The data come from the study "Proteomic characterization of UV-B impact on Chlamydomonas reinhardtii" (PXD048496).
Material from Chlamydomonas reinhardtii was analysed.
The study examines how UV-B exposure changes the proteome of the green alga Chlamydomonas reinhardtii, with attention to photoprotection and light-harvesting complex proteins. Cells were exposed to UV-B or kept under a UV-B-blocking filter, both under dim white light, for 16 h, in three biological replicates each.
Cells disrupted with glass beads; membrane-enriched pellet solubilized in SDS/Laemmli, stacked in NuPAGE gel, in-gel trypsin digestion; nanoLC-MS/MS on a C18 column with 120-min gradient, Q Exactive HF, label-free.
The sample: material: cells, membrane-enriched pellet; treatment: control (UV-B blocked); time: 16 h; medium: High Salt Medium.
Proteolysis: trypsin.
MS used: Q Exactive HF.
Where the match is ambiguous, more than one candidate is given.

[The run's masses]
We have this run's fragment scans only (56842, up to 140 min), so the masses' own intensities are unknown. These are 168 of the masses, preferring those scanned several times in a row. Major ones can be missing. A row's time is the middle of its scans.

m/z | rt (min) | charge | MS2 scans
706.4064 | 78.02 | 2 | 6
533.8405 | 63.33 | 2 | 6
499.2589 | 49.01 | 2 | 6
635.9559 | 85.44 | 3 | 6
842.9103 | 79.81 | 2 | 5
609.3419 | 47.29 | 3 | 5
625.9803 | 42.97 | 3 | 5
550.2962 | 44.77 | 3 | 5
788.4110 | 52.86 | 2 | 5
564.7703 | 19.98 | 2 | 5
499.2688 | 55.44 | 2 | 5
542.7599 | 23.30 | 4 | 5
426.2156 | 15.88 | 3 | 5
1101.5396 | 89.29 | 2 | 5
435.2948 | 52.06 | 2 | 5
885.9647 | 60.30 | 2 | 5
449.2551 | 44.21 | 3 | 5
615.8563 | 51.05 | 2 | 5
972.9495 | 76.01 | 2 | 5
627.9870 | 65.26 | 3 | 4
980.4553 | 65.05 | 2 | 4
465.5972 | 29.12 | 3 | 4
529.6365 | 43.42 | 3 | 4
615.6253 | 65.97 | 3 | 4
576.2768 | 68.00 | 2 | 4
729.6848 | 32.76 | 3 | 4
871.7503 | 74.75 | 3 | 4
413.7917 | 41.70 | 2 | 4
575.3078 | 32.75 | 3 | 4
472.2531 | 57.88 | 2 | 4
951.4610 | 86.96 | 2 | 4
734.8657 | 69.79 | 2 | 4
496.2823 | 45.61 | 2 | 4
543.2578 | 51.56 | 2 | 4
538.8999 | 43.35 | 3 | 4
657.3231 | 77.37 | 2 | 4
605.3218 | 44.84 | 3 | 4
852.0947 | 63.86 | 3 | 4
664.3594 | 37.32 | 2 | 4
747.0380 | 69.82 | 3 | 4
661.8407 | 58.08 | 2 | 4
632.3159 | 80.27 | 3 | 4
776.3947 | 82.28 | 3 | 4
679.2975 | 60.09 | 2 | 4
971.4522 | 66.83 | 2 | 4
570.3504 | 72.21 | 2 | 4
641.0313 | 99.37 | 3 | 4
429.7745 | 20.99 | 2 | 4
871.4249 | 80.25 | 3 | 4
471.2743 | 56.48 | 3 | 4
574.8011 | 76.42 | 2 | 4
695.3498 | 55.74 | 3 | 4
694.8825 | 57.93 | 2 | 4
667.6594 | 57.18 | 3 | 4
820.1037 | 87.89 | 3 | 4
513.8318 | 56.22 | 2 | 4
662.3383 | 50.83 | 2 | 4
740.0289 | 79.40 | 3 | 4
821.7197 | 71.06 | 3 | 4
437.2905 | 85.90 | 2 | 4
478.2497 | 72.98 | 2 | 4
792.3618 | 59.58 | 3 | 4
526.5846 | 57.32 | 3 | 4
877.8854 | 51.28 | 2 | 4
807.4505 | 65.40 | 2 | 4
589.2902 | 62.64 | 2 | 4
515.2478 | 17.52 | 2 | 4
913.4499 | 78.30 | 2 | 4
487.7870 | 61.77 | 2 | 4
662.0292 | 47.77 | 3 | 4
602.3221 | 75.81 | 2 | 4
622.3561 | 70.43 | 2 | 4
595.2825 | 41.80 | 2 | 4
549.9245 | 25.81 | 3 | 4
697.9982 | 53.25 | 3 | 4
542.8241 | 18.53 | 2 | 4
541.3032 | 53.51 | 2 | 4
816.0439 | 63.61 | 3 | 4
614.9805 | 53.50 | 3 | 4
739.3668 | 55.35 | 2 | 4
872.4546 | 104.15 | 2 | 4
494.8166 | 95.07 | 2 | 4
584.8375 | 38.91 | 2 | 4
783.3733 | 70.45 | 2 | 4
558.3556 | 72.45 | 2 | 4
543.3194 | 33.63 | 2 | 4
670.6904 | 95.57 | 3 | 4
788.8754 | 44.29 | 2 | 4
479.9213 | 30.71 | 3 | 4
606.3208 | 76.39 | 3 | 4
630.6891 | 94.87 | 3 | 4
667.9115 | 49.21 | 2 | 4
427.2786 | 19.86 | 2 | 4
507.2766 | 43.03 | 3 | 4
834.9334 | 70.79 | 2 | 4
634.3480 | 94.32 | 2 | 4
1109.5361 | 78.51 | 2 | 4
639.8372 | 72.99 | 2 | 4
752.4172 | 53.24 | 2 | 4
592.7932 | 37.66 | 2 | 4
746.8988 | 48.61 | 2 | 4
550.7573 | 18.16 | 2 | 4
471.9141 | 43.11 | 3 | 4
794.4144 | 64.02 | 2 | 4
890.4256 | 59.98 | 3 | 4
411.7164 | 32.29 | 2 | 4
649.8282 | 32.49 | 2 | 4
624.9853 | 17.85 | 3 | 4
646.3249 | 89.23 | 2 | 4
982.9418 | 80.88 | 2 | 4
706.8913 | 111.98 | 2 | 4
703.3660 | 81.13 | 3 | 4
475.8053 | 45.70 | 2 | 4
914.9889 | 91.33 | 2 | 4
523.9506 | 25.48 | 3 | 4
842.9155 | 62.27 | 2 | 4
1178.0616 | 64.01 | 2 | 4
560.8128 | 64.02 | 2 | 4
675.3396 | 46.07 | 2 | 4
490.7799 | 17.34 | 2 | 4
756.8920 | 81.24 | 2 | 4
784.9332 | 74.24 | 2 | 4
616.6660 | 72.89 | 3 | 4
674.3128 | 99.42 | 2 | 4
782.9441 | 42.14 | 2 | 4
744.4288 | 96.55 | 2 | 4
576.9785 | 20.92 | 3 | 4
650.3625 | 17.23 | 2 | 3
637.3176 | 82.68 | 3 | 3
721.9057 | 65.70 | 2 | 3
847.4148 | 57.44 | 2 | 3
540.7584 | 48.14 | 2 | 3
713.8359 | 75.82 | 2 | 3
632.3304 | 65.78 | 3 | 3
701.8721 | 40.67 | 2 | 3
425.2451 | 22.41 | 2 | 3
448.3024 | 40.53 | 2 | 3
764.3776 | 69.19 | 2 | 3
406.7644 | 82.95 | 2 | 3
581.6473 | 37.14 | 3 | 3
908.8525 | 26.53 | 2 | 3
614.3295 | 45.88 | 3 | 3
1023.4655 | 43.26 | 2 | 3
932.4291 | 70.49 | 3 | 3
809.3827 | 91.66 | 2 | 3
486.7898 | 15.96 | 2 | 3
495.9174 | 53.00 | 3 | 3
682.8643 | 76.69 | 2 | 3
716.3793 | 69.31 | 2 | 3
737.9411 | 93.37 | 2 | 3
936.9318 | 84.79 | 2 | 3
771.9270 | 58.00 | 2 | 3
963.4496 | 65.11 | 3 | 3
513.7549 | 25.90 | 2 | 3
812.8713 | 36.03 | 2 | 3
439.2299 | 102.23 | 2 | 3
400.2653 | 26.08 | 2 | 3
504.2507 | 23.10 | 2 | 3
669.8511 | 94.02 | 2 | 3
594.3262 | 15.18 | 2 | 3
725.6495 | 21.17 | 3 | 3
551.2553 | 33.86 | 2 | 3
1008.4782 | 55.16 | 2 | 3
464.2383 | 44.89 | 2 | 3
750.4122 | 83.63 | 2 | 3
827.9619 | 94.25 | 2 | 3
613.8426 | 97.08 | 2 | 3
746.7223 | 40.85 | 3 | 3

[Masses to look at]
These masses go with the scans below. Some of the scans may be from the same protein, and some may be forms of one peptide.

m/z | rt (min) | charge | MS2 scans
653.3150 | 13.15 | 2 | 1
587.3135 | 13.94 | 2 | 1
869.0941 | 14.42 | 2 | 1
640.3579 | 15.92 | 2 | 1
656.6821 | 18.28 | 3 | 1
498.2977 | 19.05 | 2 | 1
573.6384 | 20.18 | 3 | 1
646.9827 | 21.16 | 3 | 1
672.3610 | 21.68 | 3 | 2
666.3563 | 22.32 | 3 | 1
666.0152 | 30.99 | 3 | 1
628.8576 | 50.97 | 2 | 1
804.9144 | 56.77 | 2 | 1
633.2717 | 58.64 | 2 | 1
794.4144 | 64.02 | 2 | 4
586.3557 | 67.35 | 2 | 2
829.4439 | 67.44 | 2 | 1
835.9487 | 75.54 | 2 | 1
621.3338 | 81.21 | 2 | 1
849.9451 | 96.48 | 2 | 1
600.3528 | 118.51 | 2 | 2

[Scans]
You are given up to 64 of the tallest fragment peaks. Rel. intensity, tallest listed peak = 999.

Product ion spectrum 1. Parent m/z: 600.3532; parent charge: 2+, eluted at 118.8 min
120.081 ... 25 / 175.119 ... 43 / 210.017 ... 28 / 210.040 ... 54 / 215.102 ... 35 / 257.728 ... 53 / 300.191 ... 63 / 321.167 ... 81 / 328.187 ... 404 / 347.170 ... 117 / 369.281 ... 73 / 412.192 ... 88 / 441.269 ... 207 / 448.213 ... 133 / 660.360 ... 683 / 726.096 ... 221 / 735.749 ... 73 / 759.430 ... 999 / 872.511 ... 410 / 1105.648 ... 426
Interpreted peaks: 175.119 y1, 215.102 b2, 300.191 a3, 328.187 b3, 347.170 y3, 441.269 b4, 448.213 y4, 660.360 y6, 759.430 y7, 872.511 y8
Candidates, best first:
#1 [Formyl]-SVLLVVLTGDR, 0.90
From: ATP synthase gamma chain, chloroplastic (ATPC, P12113)

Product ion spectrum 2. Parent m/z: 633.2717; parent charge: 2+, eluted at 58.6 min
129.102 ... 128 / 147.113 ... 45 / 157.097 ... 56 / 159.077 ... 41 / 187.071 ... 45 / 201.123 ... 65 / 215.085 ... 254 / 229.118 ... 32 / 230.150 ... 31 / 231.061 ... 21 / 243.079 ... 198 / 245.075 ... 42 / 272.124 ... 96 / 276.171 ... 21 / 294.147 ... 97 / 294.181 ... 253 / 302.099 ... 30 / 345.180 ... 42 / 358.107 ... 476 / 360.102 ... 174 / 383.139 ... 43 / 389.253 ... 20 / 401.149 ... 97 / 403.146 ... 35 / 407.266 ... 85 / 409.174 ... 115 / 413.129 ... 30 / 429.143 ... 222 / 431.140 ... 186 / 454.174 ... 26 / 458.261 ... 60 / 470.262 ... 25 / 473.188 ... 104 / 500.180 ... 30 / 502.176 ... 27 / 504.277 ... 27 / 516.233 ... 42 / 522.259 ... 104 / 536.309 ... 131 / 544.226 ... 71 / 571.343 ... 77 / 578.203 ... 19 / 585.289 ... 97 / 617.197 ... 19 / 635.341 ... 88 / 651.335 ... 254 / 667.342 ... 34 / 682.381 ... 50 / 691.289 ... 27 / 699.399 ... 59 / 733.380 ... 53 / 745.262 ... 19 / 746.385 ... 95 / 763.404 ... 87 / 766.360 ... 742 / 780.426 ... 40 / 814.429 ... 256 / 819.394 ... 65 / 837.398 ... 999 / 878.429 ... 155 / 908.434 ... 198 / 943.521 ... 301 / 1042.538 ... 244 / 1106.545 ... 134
Interpreted peaks: 129.102 y1-H2O, 147.113 y1, 159.077 int(DA-CO), 187.071 int(DA), 215.085 a2, 231.061 int(DD), 243.079 b2, 245.075 int(DE), 276.171 y2-H2O, 294.181 y2, 302.099 int(ADD), 358.107 b3, 360.102 int(DDE), 389.253 y3-H2O, 401.149 a4, 407.266 y3, 429.143 b4, 431.140 int(ADDE), 473.188 int(DDEI), 500.180 b5, 536.309 y4, 651.335 y5, 766.360 y6, 819.394 y7-H2O, 837.398 y7, 908.434 y8
Candidates, best first:
#1 C[Pyro-carbamidomethyl]VDAADDEIFK, 0.75
#2 other, 0.25
From: ATP synthase gamma chain, chloroplastic (ATPC, P12113), if the peptide is right

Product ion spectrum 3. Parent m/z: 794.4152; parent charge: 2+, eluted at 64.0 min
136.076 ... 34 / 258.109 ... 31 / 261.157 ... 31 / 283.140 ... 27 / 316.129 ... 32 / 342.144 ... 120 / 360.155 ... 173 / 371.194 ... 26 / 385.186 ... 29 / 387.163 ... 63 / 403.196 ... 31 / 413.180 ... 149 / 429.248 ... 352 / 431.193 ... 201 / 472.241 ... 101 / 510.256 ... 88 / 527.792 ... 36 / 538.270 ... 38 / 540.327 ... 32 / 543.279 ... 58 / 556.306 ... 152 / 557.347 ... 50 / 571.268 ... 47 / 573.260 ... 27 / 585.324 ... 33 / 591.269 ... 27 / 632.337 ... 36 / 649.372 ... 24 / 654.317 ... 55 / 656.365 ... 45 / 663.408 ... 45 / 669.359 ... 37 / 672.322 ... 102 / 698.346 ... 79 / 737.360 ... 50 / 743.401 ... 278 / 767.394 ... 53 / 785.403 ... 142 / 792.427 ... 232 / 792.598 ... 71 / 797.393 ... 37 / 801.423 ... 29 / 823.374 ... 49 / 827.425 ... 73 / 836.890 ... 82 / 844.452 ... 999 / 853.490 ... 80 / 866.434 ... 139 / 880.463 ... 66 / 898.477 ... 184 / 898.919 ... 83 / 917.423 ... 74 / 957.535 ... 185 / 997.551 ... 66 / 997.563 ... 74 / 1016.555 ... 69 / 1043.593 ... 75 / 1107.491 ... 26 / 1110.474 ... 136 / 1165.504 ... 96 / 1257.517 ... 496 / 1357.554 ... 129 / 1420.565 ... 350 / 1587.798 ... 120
Interpreted peaks: 472.241 b4, 573.260 y8-H2O, 585.324 b5, 591.269 y8, 656.365 b6, 672.322 y9-H2O, 767.394 b7-H2O, 785.403 b7, 880.463 b8-H2O, 898.477 b8, 997.551 b9
Candidates, best first:
#1 ITQELAEIVGGAAATSG, 0.90
From: ATP synthase gamma chain, chloroplastic (ATPC, P12113)

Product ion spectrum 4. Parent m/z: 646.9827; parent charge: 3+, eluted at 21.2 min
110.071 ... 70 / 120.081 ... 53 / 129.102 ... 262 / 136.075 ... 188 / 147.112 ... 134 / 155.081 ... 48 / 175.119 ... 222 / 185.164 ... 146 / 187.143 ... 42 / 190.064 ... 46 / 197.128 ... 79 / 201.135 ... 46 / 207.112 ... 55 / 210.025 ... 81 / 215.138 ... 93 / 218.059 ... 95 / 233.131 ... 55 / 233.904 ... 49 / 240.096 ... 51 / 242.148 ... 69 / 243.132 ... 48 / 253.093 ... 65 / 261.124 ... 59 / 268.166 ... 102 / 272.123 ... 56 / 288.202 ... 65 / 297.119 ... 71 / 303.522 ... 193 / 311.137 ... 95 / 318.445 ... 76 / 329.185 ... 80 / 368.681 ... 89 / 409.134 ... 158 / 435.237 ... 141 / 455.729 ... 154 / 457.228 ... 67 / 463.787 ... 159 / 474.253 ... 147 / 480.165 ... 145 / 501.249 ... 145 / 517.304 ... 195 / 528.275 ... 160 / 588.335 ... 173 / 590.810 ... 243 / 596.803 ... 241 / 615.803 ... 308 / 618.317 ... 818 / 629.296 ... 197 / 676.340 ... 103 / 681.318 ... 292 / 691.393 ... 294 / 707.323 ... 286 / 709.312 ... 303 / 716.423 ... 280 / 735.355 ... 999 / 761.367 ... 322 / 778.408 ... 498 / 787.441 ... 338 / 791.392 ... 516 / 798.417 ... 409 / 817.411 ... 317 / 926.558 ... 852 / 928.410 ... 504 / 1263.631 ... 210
Interpreted peaks: 129.102 y1-H2O, 147.112 y1, 190.064 a2, 218.059 b2, 463.787 y9^2, 517.304 y5, 588.335 y6, 716.423 y7, 926.558 y9
Candidates, best first:
#1 GC[Carbamidomethyl]EM[Oxidation]M[Oxidation]LTSAPIKAEAGLK, 0.90
From: Uncharacterized protein (CHLRE_16g695050v5, A0A2K3CS97)

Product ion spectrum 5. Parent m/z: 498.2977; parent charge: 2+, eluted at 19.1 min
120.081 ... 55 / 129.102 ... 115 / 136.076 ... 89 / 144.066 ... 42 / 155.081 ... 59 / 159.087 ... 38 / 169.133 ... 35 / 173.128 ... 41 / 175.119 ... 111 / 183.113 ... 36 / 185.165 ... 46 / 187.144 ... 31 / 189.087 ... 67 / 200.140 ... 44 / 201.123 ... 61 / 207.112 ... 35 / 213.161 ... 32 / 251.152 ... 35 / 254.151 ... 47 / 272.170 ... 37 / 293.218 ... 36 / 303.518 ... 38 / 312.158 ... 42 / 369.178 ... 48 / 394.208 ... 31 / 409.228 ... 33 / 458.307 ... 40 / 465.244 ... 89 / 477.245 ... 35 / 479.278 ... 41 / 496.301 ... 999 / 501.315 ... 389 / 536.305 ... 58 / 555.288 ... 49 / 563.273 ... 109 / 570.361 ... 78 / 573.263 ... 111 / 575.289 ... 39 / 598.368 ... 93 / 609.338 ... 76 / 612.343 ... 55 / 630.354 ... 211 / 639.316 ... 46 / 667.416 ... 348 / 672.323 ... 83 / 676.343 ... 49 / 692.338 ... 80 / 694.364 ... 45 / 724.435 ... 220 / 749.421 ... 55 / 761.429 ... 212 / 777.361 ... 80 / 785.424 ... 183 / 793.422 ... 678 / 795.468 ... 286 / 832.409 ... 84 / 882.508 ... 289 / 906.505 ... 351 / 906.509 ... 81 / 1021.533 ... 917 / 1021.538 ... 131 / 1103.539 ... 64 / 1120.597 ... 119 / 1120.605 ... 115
Interpreted peaks: 173.128 a2, 183.113 b2-H2O, 201.123 b2, 254.151 b3-H2O, 570.361 y6, 667.416 y7, 724.435 y8, 795.468 y9, 882.508 y10
Candidates, best first:
#1 LSAGPPAAAKL, 0.99
From: Uncharacterized protein (CHLRE_16g695050v5, A0A2K3CS97)

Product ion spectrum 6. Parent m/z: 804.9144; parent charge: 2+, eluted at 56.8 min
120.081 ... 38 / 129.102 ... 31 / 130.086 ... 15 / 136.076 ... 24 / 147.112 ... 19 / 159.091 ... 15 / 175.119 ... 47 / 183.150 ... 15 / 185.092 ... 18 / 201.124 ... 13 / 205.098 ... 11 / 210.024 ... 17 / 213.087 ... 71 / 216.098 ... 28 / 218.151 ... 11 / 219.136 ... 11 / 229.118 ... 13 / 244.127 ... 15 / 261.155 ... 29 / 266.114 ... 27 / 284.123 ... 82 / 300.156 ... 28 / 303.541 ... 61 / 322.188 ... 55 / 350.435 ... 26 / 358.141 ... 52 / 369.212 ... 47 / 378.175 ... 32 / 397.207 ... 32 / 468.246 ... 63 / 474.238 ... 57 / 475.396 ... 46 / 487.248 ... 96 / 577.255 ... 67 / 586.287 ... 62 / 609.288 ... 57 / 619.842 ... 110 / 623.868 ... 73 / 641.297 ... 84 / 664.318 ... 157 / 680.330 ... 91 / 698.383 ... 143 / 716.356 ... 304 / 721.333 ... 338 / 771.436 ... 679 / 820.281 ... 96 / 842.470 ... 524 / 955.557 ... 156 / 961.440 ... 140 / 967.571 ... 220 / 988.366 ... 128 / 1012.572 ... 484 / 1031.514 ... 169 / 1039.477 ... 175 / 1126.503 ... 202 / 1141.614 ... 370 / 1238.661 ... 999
Interpreted peaks: 175.119 y1, 185.092 int(SP), 213.087 int(PD), 266.114 int(PEG-H2O), 284.123 int(PEG), 300.156 int(EGL), 397.207 int(PEGL), 468.246 int(PEGLA), 609.288 int(PDPEGL), 619.842 y12^2, 771.436 y7, 842.470 y8, 955.557 y9, 1012.572 y10, 1141.614 y11, 1238.661 y12
Candidates, best first:
#1 ASPDPEGLAPLLEGSR, 0.90
From: Uncharacterized protein (CHLRE_16g695050v5, A0A2K3CS97)

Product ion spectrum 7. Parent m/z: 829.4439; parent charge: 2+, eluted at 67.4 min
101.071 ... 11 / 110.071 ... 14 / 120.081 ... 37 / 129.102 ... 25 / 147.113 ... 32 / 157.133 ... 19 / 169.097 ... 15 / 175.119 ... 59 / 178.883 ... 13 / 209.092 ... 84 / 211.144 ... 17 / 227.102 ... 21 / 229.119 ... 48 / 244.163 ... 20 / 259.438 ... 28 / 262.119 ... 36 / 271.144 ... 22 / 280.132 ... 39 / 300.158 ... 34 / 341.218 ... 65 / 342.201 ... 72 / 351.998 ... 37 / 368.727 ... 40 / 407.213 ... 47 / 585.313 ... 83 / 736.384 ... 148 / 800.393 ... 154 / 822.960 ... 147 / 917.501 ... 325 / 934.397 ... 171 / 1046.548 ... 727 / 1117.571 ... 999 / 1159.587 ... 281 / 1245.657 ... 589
Interpreted peaks: 101.071 Q immonium, 175.119 y1, 229.119 b2, 300.158 int(DLA), 341.218 int(LVGA), 342.201 b3, 917.501 y9, 1046.548 y10, 1117.571 y11, 1245.657 y12
Candidates, best first:
#1 LDLAQAESVSELVGAR, 0.90
From: TrmE-type G domain-containing protein (CHLRE_16g681238v5, A0A2K3CVZ3)

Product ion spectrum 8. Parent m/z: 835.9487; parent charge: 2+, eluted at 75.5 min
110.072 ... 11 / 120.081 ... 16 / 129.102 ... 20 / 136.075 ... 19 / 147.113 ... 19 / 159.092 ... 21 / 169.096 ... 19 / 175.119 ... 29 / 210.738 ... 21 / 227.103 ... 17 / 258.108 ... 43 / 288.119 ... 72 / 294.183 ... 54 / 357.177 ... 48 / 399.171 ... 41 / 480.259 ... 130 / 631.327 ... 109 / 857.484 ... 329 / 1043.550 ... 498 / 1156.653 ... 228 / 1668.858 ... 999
Interpreted peaks: 159.092 W immonium, 175.119 y1, 288.119 b3, 857.484 y9, 1043.550 y10, 1156.653 y11
Candidates, best first:
#1 TEGVGALWSGLGPSLAR, 0.90
From: Mitochondrial substrate carrier protein (CHLRE_15g641200v5, A8JHJ5)

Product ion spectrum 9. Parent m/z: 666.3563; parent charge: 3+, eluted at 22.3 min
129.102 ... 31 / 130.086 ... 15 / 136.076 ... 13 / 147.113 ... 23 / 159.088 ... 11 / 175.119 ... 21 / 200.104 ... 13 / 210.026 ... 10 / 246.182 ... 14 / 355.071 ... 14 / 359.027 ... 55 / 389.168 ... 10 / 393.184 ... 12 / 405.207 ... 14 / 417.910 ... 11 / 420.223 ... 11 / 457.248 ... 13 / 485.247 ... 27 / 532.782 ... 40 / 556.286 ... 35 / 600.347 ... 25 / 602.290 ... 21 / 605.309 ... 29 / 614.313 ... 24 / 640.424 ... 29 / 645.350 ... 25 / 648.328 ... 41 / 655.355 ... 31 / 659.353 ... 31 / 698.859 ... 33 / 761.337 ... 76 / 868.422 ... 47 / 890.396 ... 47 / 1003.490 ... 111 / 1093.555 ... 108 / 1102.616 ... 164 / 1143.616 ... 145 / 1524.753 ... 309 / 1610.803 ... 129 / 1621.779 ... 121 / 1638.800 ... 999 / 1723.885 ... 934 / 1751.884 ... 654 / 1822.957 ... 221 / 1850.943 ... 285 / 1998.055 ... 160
Interpreted peaks: 129.102 y1-H2O, 130.086 y1-NH3, 147.113 y1, 200.104 int(AQ), 246.182 y2, 485.247 b4, 532.782 b10^2, 556.286 b5, 655.355 b6, 1143.616 b11-H2O, 1524.753 b14, 1610.803 a15, 1621.779 b15-NH3, 1638.800 b15, 1723.885 a16, 1751.884 b16, 1822.957 y17-H2O, 1850.943 b17
Candidates, best first:
#1 RAQEAVVN[Ammonia-loss]GRPFSENLVK, 0.35
#2 other, 0.65
From: ATP synthase gamma chain, chloroplastic (ATPC, P12113), if the peptide is right

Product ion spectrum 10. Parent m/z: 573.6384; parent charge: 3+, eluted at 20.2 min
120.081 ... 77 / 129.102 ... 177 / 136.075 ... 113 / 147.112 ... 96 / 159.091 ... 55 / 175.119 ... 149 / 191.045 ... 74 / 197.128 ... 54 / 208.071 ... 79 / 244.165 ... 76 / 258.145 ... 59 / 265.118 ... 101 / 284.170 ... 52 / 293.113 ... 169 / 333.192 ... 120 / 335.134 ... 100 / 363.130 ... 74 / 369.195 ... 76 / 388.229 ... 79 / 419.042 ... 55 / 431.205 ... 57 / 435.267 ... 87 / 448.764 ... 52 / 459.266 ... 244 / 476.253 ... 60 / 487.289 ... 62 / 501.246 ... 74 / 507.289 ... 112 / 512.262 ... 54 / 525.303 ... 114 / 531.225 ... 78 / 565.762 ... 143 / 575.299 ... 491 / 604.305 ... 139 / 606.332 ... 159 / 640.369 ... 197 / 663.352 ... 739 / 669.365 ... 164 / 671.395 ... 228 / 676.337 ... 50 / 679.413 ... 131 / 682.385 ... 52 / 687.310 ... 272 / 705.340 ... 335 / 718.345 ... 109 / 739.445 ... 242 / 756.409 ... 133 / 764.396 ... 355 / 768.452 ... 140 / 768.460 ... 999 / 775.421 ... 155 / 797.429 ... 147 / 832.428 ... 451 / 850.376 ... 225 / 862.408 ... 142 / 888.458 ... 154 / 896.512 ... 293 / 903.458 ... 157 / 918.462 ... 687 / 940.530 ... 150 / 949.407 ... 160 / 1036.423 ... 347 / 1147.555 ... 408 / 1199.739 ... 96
Interpreted peaks: 120.081 F immonium, 175.119 y1, 388.229 y3, 459.266 y4, 606.332 y5, 663.352 y6, 764.396 y7
Candidates, best first:
#1 KTPVVVGNC[Carbamidomethyl]TGFAVNR, 0.90
From: Uncharacterized protein (CHLRE_16g695050v5, A0A2K3CS97)

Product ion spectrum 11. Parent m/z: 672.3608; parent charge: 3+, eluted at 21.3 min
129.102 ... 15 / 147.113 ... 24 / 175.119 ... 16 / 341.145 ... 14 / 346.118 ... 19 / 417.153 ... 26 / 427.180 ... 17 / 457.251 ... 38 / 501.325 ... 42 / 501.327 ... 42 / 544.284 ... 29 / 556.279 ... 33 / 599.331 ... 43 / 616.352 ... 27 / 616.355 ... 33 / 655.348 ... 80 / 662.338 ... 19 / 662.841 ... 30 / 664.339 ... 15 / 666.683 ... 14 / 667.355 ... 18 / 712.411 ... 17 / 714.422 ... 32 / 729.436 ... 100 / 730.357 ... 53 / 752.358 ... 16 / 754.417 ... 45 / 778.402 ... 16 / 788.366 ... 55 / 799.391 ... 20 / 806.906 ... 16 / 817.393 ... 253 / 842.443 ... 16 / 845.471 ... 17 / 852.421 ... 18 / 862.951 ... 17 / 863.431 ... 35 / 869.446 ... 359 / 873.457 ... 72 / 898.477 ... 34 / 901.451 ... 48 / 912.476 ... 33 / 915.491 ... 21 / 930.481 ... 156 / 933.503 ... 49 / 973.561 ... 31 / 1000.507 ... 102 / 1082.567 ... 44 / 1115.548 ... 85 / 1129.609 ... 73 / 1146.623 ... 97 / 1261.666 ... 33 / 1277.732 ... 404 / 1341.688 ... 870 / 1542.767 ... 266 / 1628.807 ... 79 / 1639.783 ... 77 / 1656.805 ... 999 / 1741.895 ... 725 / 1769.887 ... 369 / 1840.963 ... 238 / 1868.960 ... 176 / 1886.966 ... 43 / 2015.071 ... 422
Interpreted peaks: 129.102 y1-H2O, 147.113 y1, 556.279 b5, 655.348 b6, 666.683 precursor-NH3^3, 754.417 b7, 852.421 b8-NH3, 869.446 b8, 915.491 y8-H2O, 933.503 y8, 1082.567 b10, 1129.609 y10-NH3, 1146.623 y10, 1542.767 b14, 1628.807 a15, 1639.783 b15-NH3, 1656.805 b15, 1741.895 a16, 1769.887 b16, 1840.963 y17-H2O, 1868.960 b17, 2015.071 precursor
Candidates, best first:
#1 RAQEAVVN[Deamidated]GRPFSENLVK, 0.99
From: ATP synthase gamma chain, chloroplastic (ATPC, P12113)

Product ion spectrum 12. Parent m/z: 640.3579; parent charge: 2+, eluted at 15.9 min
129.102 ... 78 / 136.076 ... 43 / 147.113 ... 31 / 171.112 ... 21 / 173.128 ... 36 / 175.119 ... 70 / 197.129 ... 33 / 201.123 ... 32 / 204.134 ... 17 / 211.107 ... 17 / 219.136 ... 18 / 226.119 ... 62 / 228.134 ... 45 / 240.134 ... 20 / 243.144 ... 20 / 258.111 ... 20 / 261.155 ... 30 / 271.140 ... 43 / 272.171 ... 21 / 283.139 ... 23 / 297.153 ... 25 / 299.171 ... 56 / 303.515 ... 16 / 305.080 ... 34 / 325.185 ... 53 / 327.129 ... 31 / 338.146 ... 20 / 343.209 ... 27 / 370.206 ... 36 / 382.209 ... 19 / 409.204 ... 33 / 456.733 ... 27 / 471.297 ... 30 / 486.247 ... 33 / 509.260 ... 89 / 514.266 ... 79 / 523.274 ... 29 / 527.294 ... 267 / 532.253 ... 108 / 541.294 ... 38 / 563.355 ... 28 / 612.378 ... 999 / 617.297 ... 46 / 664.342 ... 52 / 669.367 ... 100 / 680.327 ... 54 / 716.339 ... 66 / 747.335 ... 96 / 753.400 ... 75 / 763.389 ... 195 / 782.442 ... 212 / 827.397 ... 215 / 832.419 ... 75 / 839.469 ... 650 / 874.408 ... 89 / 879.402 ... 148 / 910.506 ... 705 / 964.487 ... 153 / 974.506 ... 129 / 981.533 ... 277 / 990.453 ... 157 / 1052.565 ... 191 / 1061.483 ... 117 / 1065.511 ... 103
Interpreted peaks: 175.119 y1, 228.134 b3, 271.140 int(AAAG), 299.171 b4, 325.185 int(GGLP), 343.209 y3, 370.206 b5, 782.442 y8, 839.469 y9, 910.506 y10, 981.533 y11, 1052.565 y12
Candidates, best first:
#1 GAVAAAGGLPATPAR, 0.98
From: SMP-LTD domain-containing protein (CHLRE_01g044650v5, A0A2K3E7M4)

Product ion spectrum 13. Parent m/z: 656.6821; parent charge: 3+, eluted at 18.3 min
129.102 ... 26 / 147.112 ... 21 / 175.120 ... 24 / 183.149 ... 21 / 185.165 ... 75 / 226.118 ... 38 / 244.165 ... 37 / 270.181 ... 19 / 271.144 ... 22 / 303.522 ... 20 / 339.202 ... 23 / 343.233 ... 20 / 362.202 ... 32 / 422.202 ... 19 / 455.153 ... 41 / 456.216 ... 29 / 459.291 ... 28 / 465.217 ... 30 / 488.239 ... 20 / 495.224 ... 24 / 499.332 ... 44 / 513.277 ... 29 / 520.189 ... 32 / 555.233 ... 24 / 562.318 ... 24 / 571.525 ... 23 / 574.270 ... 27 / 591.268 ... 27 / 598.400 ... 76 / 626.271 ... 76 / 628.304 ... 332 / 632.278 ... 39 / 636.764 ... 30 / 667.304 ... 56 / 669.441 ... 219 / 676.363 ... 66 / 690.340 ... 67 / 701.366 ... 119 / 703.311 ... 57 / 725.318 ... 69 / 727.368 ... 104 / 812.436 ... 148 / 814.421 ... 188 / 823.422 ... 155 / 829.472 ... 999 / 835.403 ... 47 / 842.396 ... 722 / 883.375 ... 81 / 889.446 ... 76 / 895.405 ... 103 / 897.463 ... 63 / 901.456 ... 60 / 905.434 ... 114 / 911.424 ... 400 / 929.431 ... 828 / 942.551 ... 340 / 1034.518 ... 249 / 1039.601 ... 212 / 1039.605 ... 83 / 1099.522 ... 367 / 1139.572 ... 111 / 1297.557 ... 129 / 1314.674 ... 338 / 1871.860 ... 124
Interpreted peaks: 129.102 y1-H2O, 147.112 y1, 343.233 y3, 456.216 b8-H2O^2, 465.217 b8^2, 499.332 y4, 513.277 b4, 598.400 y5, 628.304 b5, 669.441 y6, 727.368 b6, 812.436 y7-NH3, 829.472 y7, 842.396 b7, 911.424 b8-H2O, 929.431 b8, 942.551 y8, 1039.605 y9, 1139.572 b10
Candidates, best first:
#1 VRQEDVDSPLC[Carbamidomethyl]AVRPVK, 0.99
From: ATP synthase gamma chain, chloroplastic (ATPC, P12113)

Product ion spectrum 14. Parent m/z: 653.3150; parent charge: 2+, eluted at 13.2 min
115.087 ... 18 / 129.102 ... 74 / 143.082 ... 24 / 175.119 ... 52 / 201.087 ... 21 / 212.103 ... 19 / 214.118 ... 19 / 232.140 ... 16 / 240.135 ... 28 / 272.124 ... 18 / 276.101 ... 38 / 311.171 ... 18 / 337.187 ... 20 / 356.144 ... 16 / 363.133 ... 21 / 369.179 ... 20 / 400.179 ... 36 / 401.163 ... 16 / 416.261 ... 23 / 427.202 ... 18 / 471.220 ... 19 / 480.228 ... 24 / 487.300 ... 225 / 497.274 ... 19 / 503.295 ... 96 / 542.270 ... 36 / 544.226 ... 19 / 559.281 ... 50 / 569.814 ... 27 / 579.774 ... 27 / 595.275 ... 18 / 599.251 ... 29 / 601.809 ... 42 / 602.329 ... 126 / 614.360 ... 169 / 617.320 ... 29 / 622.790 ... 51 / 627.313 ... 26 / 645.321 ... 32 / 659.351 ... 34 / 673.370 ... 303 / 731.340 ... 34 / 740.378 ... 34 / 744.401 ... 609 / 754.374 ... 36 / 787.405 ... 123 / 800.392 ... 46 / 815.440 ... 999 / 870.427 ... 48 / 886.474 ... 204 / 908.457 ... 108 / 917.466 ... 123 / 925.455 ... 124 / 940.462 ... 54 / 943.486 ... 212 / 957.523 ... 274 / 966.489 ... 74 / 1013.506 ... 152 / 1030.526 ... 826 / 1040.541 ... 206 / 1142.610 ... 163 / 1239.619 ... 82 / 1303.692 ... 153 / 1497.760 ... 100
Interpreted peaks: 115.087 int(AA-CO), 143.082 int(AA), 175.119 y1, 212.103 b3-CH4SO, 214.118 int(AAA), 232.140 y2, 276.101 b3, 337.187 y7^2, 363.133 b4, 416.261 y4, 487.300 y5, 544.226 b6-H2O, 602.329 y6, 673.370 y7, 744.401 y8, 815.440 y9, 943.486 y10, 1013.506 y11-NH3, 1030.526 y11
Candidates, best first:
#1 GAM[Oxidation]SQAAADAALGR, 0.99
From: Uncharacterized protein (CHLRE_16g695050v5, A0A2K3CS97)

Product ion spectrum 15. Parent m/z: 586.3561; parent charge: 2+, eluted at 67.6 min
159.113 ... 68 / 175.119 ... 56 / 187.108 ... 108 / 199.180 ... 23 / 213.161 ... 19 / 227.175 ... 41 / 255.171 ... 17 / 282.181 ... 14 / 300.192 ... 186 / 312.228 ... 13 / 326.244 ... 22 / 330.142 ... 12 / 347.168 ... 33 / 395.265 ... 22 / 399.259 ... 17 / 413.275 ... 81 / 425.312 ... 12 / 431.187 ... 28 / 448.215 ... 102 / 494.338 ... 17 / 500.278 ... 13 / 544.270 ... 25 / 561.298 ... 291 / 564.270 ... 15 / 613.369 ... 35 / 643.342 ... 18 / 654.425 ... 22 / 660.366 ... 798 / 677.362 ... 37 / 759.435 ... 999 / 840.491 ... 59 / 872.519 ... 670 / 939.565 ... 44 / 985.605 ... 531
Compared with scan 1, this peptide measures about 27.99 Da lighter. Recurring here: that scan's y1, y3, y4, y6, y7 and y8. Shifted by that mass: that scan's b2 to 187.108, b3 to 300.192, b4 to 413.275.
Interpreted peaks: 159.113 a2, 175.119 y1, 187.108 b2, 199.180 int(LL-CO), 213.161 int(VL), 227.175 int(LL), 282.181 b3-H2O, 300.192 b3, 312.228 int(LVV), 326.244 int(VLL), 330.142 y3-NH3, 347.168 y3, 395.265 b4-H2O, 413.275 b4, 425.312 int(VLLV), 431.187 y4-NH3, 448.215 y4, 494.338 b5-H2O, 544.270 y5-NH3, 561.298 y5, 643.342 y6-NH3, 660.366 y6, 759.435 y7, 872.519 y8, 985.605 y9
Candidates, best first:
#1 SVLLVVLTGDR, 0.99
From: ATP synthase gamma chain, chloroplastic (ATPC, P12113)

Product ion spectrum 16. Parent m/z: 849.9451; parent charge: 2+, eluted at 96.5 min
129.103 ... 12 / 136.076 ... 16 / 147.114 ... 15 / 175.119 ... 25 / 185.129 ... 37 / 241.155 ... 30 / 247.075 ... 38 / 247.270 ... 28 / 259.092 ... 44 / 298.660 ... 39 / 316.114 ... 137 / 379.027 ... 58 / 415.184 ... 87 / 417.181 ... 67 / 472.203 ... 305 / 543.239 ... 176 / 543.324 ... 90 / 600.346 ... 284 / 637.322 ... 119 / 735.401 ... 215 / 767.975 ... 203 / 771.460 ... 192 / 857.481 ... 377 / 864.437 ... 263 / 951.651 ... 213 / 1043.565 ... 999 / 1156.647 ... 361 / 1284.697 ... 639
Compared with scan 8, the neutral mass is about 27.99 Da heavier. The peaks in common include scan 8's y1, y9, y10 and y11. Shifted by that mass: scan 8's b3 to 316.114.
Interpreted peaks: 175.119 y1, 185.129 int(AL), 259.092 b2, 316.114 b3, 415.184 b4, 472.203 b5, 543.239 b6, 543.324 y5, 600.346 y6, 857.481 y9, 1043.565 y10, 1156.647 y11, 1284.697 y13
Candidates, best first:
#1 [Formyl]-TEGVGALWSGLGPSLAR, 0.85
#2 other, 0.15
From: Mitochondrial substrate carrier protein (CHLRE_15g641200v5, A8JHJ5)

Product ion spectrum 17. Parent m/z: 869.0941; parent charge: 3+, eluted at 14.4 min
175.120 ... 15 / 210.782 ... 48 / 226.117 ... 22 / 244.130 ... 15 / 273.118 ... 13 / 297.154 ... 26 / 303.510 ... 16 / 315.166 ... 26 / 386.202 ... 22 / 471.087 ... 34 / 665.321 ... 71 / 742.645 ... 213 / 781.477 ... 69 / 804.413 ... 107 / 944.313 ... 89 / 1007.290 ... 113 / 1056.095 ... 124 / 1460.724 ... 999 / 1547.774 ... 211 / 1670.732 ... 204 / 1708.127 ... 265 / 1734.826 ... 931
Interpreted peaks: 175.120 y1, 226.117 b3-H2O, 244.130 b3, 273.118 int(SAN), 297.154 b4-H2O, 315.166 b4, 386.202 b5, 804.413 y7, 1460.724 y14, 1547.774 y15, 1670.732 b20-H2O
Candidates, best first:
#1 ATAAAEASGGAVTSPSSSANLTAAEKER, 0.90
From: SET domain-containing protein (CHLRE_08g367350v5, A0A2K3DGZ7)

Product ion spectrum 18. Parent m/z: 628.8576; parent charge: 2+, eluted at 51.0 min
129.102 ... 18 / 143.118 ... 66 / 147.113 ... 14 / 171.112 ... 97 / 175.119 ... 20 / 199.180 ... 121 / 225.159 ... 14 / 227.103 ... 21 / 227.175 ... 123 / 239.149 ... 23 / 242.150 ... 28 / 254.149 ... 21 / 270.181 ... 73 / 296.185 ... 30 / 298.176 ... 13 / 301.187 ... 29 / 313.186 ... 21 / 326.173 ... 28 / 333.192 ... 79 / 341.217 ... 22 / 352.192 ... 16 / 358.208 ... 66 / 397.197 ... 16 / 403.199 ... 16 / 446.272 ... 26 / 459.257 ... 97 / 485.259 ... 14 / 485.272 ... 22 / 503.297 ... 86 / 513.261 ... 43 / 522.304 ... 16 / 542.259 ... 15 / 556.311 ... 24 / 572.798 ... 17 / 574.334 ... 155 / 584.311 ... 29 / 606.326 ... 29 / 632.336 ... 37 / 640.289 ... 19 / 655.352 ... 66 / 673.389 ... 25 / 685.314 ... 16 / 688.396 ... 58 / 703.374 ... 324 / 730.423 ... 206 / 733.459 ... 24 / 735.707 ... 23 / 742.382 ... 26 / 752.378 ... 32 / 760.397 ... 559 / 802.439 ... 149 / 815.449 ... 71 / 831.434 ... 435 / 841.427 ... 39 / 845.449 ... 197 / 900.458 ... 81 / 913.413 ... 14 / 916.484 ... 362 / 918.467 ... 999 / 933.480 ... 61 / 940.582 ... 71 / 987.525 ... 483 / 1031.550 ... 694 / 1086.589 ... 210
Interpreted peaks: 129.102 y1-H2O, 143.118 a2, 147.113 y1, 171.112 b2, 242.150 int(VAA), 270.181 b3, 333.192 y2, 341.217 b4, 446.272 y3, 485.259 y10-H2O^2, 503.297 y4, 574.334 y5, 730.423 y7, 845.449 y8, 916.484 y9, 987.525 y10, 1086.589 y11
Candidates, best first:
#1 AVVAADGVAGLWK, 0.90
From: Mitochondrial substrate carrier protein (CHLRE_15g641200v5, A8JHJ5)
Probable co-eluting peptide: LLLSAGPFTGGPK (2+, m/z 629.36): 227.175 b2, 301.187 y3, 358.208 y4, 459.257 y5, 606.326 y6, 703.374 y7, 760.397 y8, 831.434 y9, 918.467 y10, 1031.550 y11

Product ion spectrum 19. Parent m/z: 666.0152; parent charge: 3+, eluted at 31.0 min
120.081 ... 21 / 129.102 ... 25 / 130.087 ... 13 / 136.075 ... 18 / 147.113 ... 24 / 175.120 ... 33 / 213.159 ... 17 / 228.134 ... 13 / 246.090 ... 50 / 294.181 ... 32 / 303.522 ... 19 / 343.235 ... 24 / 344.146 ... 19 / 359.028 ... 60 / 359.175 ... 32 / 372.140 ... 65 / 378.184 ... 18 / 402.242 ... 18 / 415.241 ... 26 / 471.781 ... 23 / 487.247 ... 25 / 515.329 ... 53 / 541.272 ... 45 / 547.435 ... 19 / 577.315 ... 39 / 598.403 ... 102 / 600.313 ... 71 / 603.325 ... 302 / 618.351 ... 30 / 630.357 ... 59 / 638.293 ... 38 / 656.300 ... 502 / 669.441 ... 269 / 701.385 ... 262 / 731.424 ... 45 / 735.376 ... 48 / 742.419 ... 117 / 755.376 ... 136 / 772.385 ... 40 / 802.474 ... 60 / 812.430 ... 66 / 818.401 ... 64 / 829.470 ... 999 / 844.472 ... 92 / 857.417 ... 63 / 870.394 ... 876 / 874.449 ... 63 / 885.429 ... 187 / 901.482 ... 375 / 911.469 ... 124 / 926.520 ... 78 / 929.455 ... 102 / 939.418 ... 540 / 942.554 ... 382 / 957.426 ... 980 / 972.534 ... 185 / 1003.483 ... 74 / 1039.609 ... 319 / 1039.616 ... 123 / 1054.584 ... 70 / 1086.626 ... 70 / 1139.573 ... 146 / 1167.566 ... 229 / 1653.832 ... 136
Against scan 13, the neutral mass is about 28.00 Da heavier. Shared peaks include that scan's y1, y3, y5, y6, y7, y8 and y9. Shifted by that mass: scan 13's b4 to 541.272, b5 to 656.300, b6 to 755.376, b7 to 870.394, b8 to 957.426.
Interpreted peaks: 129.102 y1-H2O, 130.087 y1-NH3, 147.113 y1, 343.235 y3, 344.146 int(EDV), 378.184 b6^2, 415.241 y7^2, 471.781 y8^2, 487.247 int(C[Carbamidomethyl]AVR), 541.272 b4, 598.403 y5, 638.293 b5-H2O, 656.300 b5, 669.441 y6, 755.376 b6, 818.401 b14-H2O^2, 829.470 y7, 870.394 b7, 939.418 b8-H2O, 942.554 y8, 957.426 b8, 1039.609 y9, 1139.573 a10, 1167.566 b10
Candidates, best first:
#1 [Formyl]-VRQEDVDSPLC[Carbamidomethyl]AVRPVK, 0.75
#2 other, 0.25
From: ATP synthase gamma chain, chloroplastic (ATPC, P12113), if the peptide is right

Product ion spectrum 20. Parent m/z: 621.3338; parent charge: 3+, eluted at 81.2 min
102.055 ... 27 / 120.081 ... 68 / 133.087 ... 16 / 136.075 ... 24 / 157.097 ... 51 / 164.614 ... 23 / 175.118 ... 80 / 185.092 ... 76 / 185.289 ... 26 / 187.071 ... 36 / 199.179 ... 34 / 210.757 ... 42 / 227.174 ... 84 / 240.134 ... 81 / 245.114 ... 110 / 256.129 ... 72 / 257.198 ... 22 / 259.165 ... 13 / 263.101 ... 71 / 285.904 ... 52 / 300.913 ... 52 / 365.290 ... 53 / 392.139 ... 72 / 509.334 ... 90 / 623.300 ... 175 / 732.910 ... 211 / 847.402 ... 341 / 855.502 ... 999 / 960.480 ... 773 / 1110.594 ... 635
Interpreted peaks: 102.055 E immonium, 120.081 F immonium, 157.097 a2, 175.118 y1, 185.092 b2, 240.134 int(PAA), 256.129 b3, 1110.594 y10
Candidates, best first:
#1 SPAAAGSPLAEFAAHVLPR, 0.45
#2 other, 0.55
From: SET domain-containing protein (CHLRE_08g367350v5, A0A2K3DGZ7), if the peptide is right

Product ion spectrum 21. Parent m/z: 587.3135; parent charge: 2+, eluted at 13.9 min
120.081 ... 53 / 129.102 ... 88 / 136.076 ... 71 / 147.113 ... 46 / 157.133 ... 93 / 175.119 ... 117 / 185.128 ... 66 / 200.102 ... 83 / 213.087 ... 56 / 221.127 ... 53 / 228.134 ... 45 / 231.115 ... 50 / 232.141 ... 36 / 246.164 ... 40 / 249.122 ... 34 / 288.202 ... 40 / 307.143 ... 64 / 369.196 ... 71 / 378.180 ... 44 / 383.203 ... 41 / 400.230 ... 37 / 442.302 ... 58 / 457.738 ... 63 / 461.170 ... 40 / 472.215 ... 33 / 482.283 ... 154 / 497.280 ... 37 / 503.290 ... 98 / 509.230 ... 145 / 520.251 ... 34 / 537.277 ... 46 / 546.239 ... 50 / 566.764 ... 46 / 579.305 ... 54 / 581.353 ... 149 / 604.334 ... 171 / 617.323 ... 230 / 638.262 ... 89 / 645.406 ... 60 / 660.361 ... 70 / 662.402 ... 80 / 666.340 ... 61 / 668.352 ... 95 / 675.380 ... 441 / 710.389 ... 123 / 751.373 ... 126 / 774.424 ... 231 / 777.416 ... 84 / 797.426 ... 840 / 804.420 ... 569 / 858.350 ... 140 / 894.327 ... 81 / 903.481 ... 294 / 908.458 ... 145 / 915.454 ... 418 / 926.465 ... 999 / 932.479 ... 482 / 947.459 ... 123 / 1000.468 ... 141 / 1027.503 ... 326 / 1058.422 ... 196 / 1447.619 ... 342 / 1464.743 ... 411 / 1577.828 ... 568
Interpreted peaks: 175.119 y1, 457.738 y9-H2O^2, 503.290 y5, 604.334 y6, 675.380 y7, 804.420 y8, 915.454 y9-NH3, 932.479 y9
Candidates, best first:
#1 AAVQEATGALSR, 0.90
From: TOG domain-containing protein (CHLRE_04g217935v5, A0A2K3DTH4)
Probable co-eluting peptide: FTESEVIHGR (2+, m/z 587.80): 232.141 y2, 249.122 b2, 369.196 y3, 482.283 y4, 581.353 y5, 710.389 y6, 797.426 y7, 926.465 y8, 1000.468 b9

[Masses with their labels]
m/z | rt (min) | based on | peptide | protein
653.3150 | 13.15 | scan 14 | GAM[Oxidation]SQAAADAALGR | Uncharacterized protein (A0A2K3CS97)
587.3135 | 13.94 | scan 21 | AAVQEATGALSR | TOG domain-containing protein (A0A2K3DTH4)
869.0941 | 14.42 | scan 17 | ATAAAEASGGAVTSPSSSANLTAAEKER | SET domain-containing protein (A0A2K3DGZ7)
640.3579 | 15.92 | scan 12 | GAVAAAGGLPATPAR | SMP-LTD domain-containing protein (A0A2K3E7M4)
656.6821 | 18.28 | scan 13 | VRQEDVDSPLC[Carbamidomethyl]AVRPVK | ATPC
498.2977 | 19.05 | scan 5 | LSAGPPAAAKL | Uncharacterized protein (A0A2K3CS97)
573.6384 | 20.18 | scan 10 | KTPVVVGNC[Carbamidomethyl]TGFAVNR | Uncharacterized protein (A0A2K3CS97)
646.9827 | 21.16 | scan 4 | GC[Carbamidomethyl]EM[Oxidation]M[Oxidation]LTSAPIKAEAGLK | Uncharacterized protein (A0A2K3CS97)
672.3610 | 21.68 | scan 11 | RAQEAVVN[Deamidated]GRPFSENLVK | ATPC
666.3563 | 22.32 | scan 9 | RAQEAVVN[Ammonia-loss]GRPFSENLVK (only a guess) | ATPC, if the peptide is right
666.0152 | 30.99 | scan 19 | [Formyl]-VRQEDVDSPLC[Carbamidomethyl]AVRPVK (uncertain) | ATPC, if the peptide is right
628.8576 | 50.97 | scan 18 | AVVAADGVAGLWK | Mitochondrial substrate carrier protein (A8JHJ5)
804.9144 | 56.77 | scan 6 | ASPDPEGLAPLLEGSR | Uncharacterized protein (A0A2K3CS97)
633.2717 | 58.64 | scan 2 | C[Pyro-carbamidomethyl]VDAADDEIFK (uncertain) | ATPC, if the peptide is right
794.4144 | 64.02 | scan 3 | ITQELAEIVGGAAATSG | ATPC
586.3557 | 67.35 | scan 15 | SVLLVVLTGDR | ATPC
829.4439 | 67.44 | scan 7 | LDLAQAESVSELVGAR | TrmE-type G domain-containing protein (A0A2K3CVZ3)
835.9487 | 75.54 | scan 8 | TEGVGALWSGLGPSLAR | Mitochondrial substrate carrier protein (A8JHJ5)
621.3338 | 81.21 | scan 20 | SPAAAGSPLAEFAAHVLPR (only a guess) | SET domain-containing protein (A0A2K3DGZ7), if the peptide is right
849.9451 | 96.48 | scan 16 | [Formyl]-TEGVGALWSGLGPSLAR | Mitochondrial substrate carrier protein (A8JHJ5)
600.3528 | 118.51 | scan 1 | [Formyl]-SVLLVVLTGDR | ATPC

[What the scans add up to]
- Scans 1, 3, 11, 13 and 15: 4 peptides of ATP synthase gamma chain, chloroplastic (ATPC, P12113). These scans cover residues 67-84, 93-120 and 342-358 of its 358 residues. Scans 2, 9 and 19 may belong here too.
- Scans 4, 5, 6, 10 and 14: 5 peptides of Uncharacterized protein (CHLRE_16g695050v5, A0A2K3CS97). These scans cover residues 159-176, 364-377, 487-502, 598-613 and 724-734 of its 734 residues.
- Scans 8, 16 and 18: 2 peptides of Mitochondrial substrate carrier protein (CHLRE_15g641200v5, A8JHJ5). These scans cover residues 87-103 and 178-190 of its 315 residues.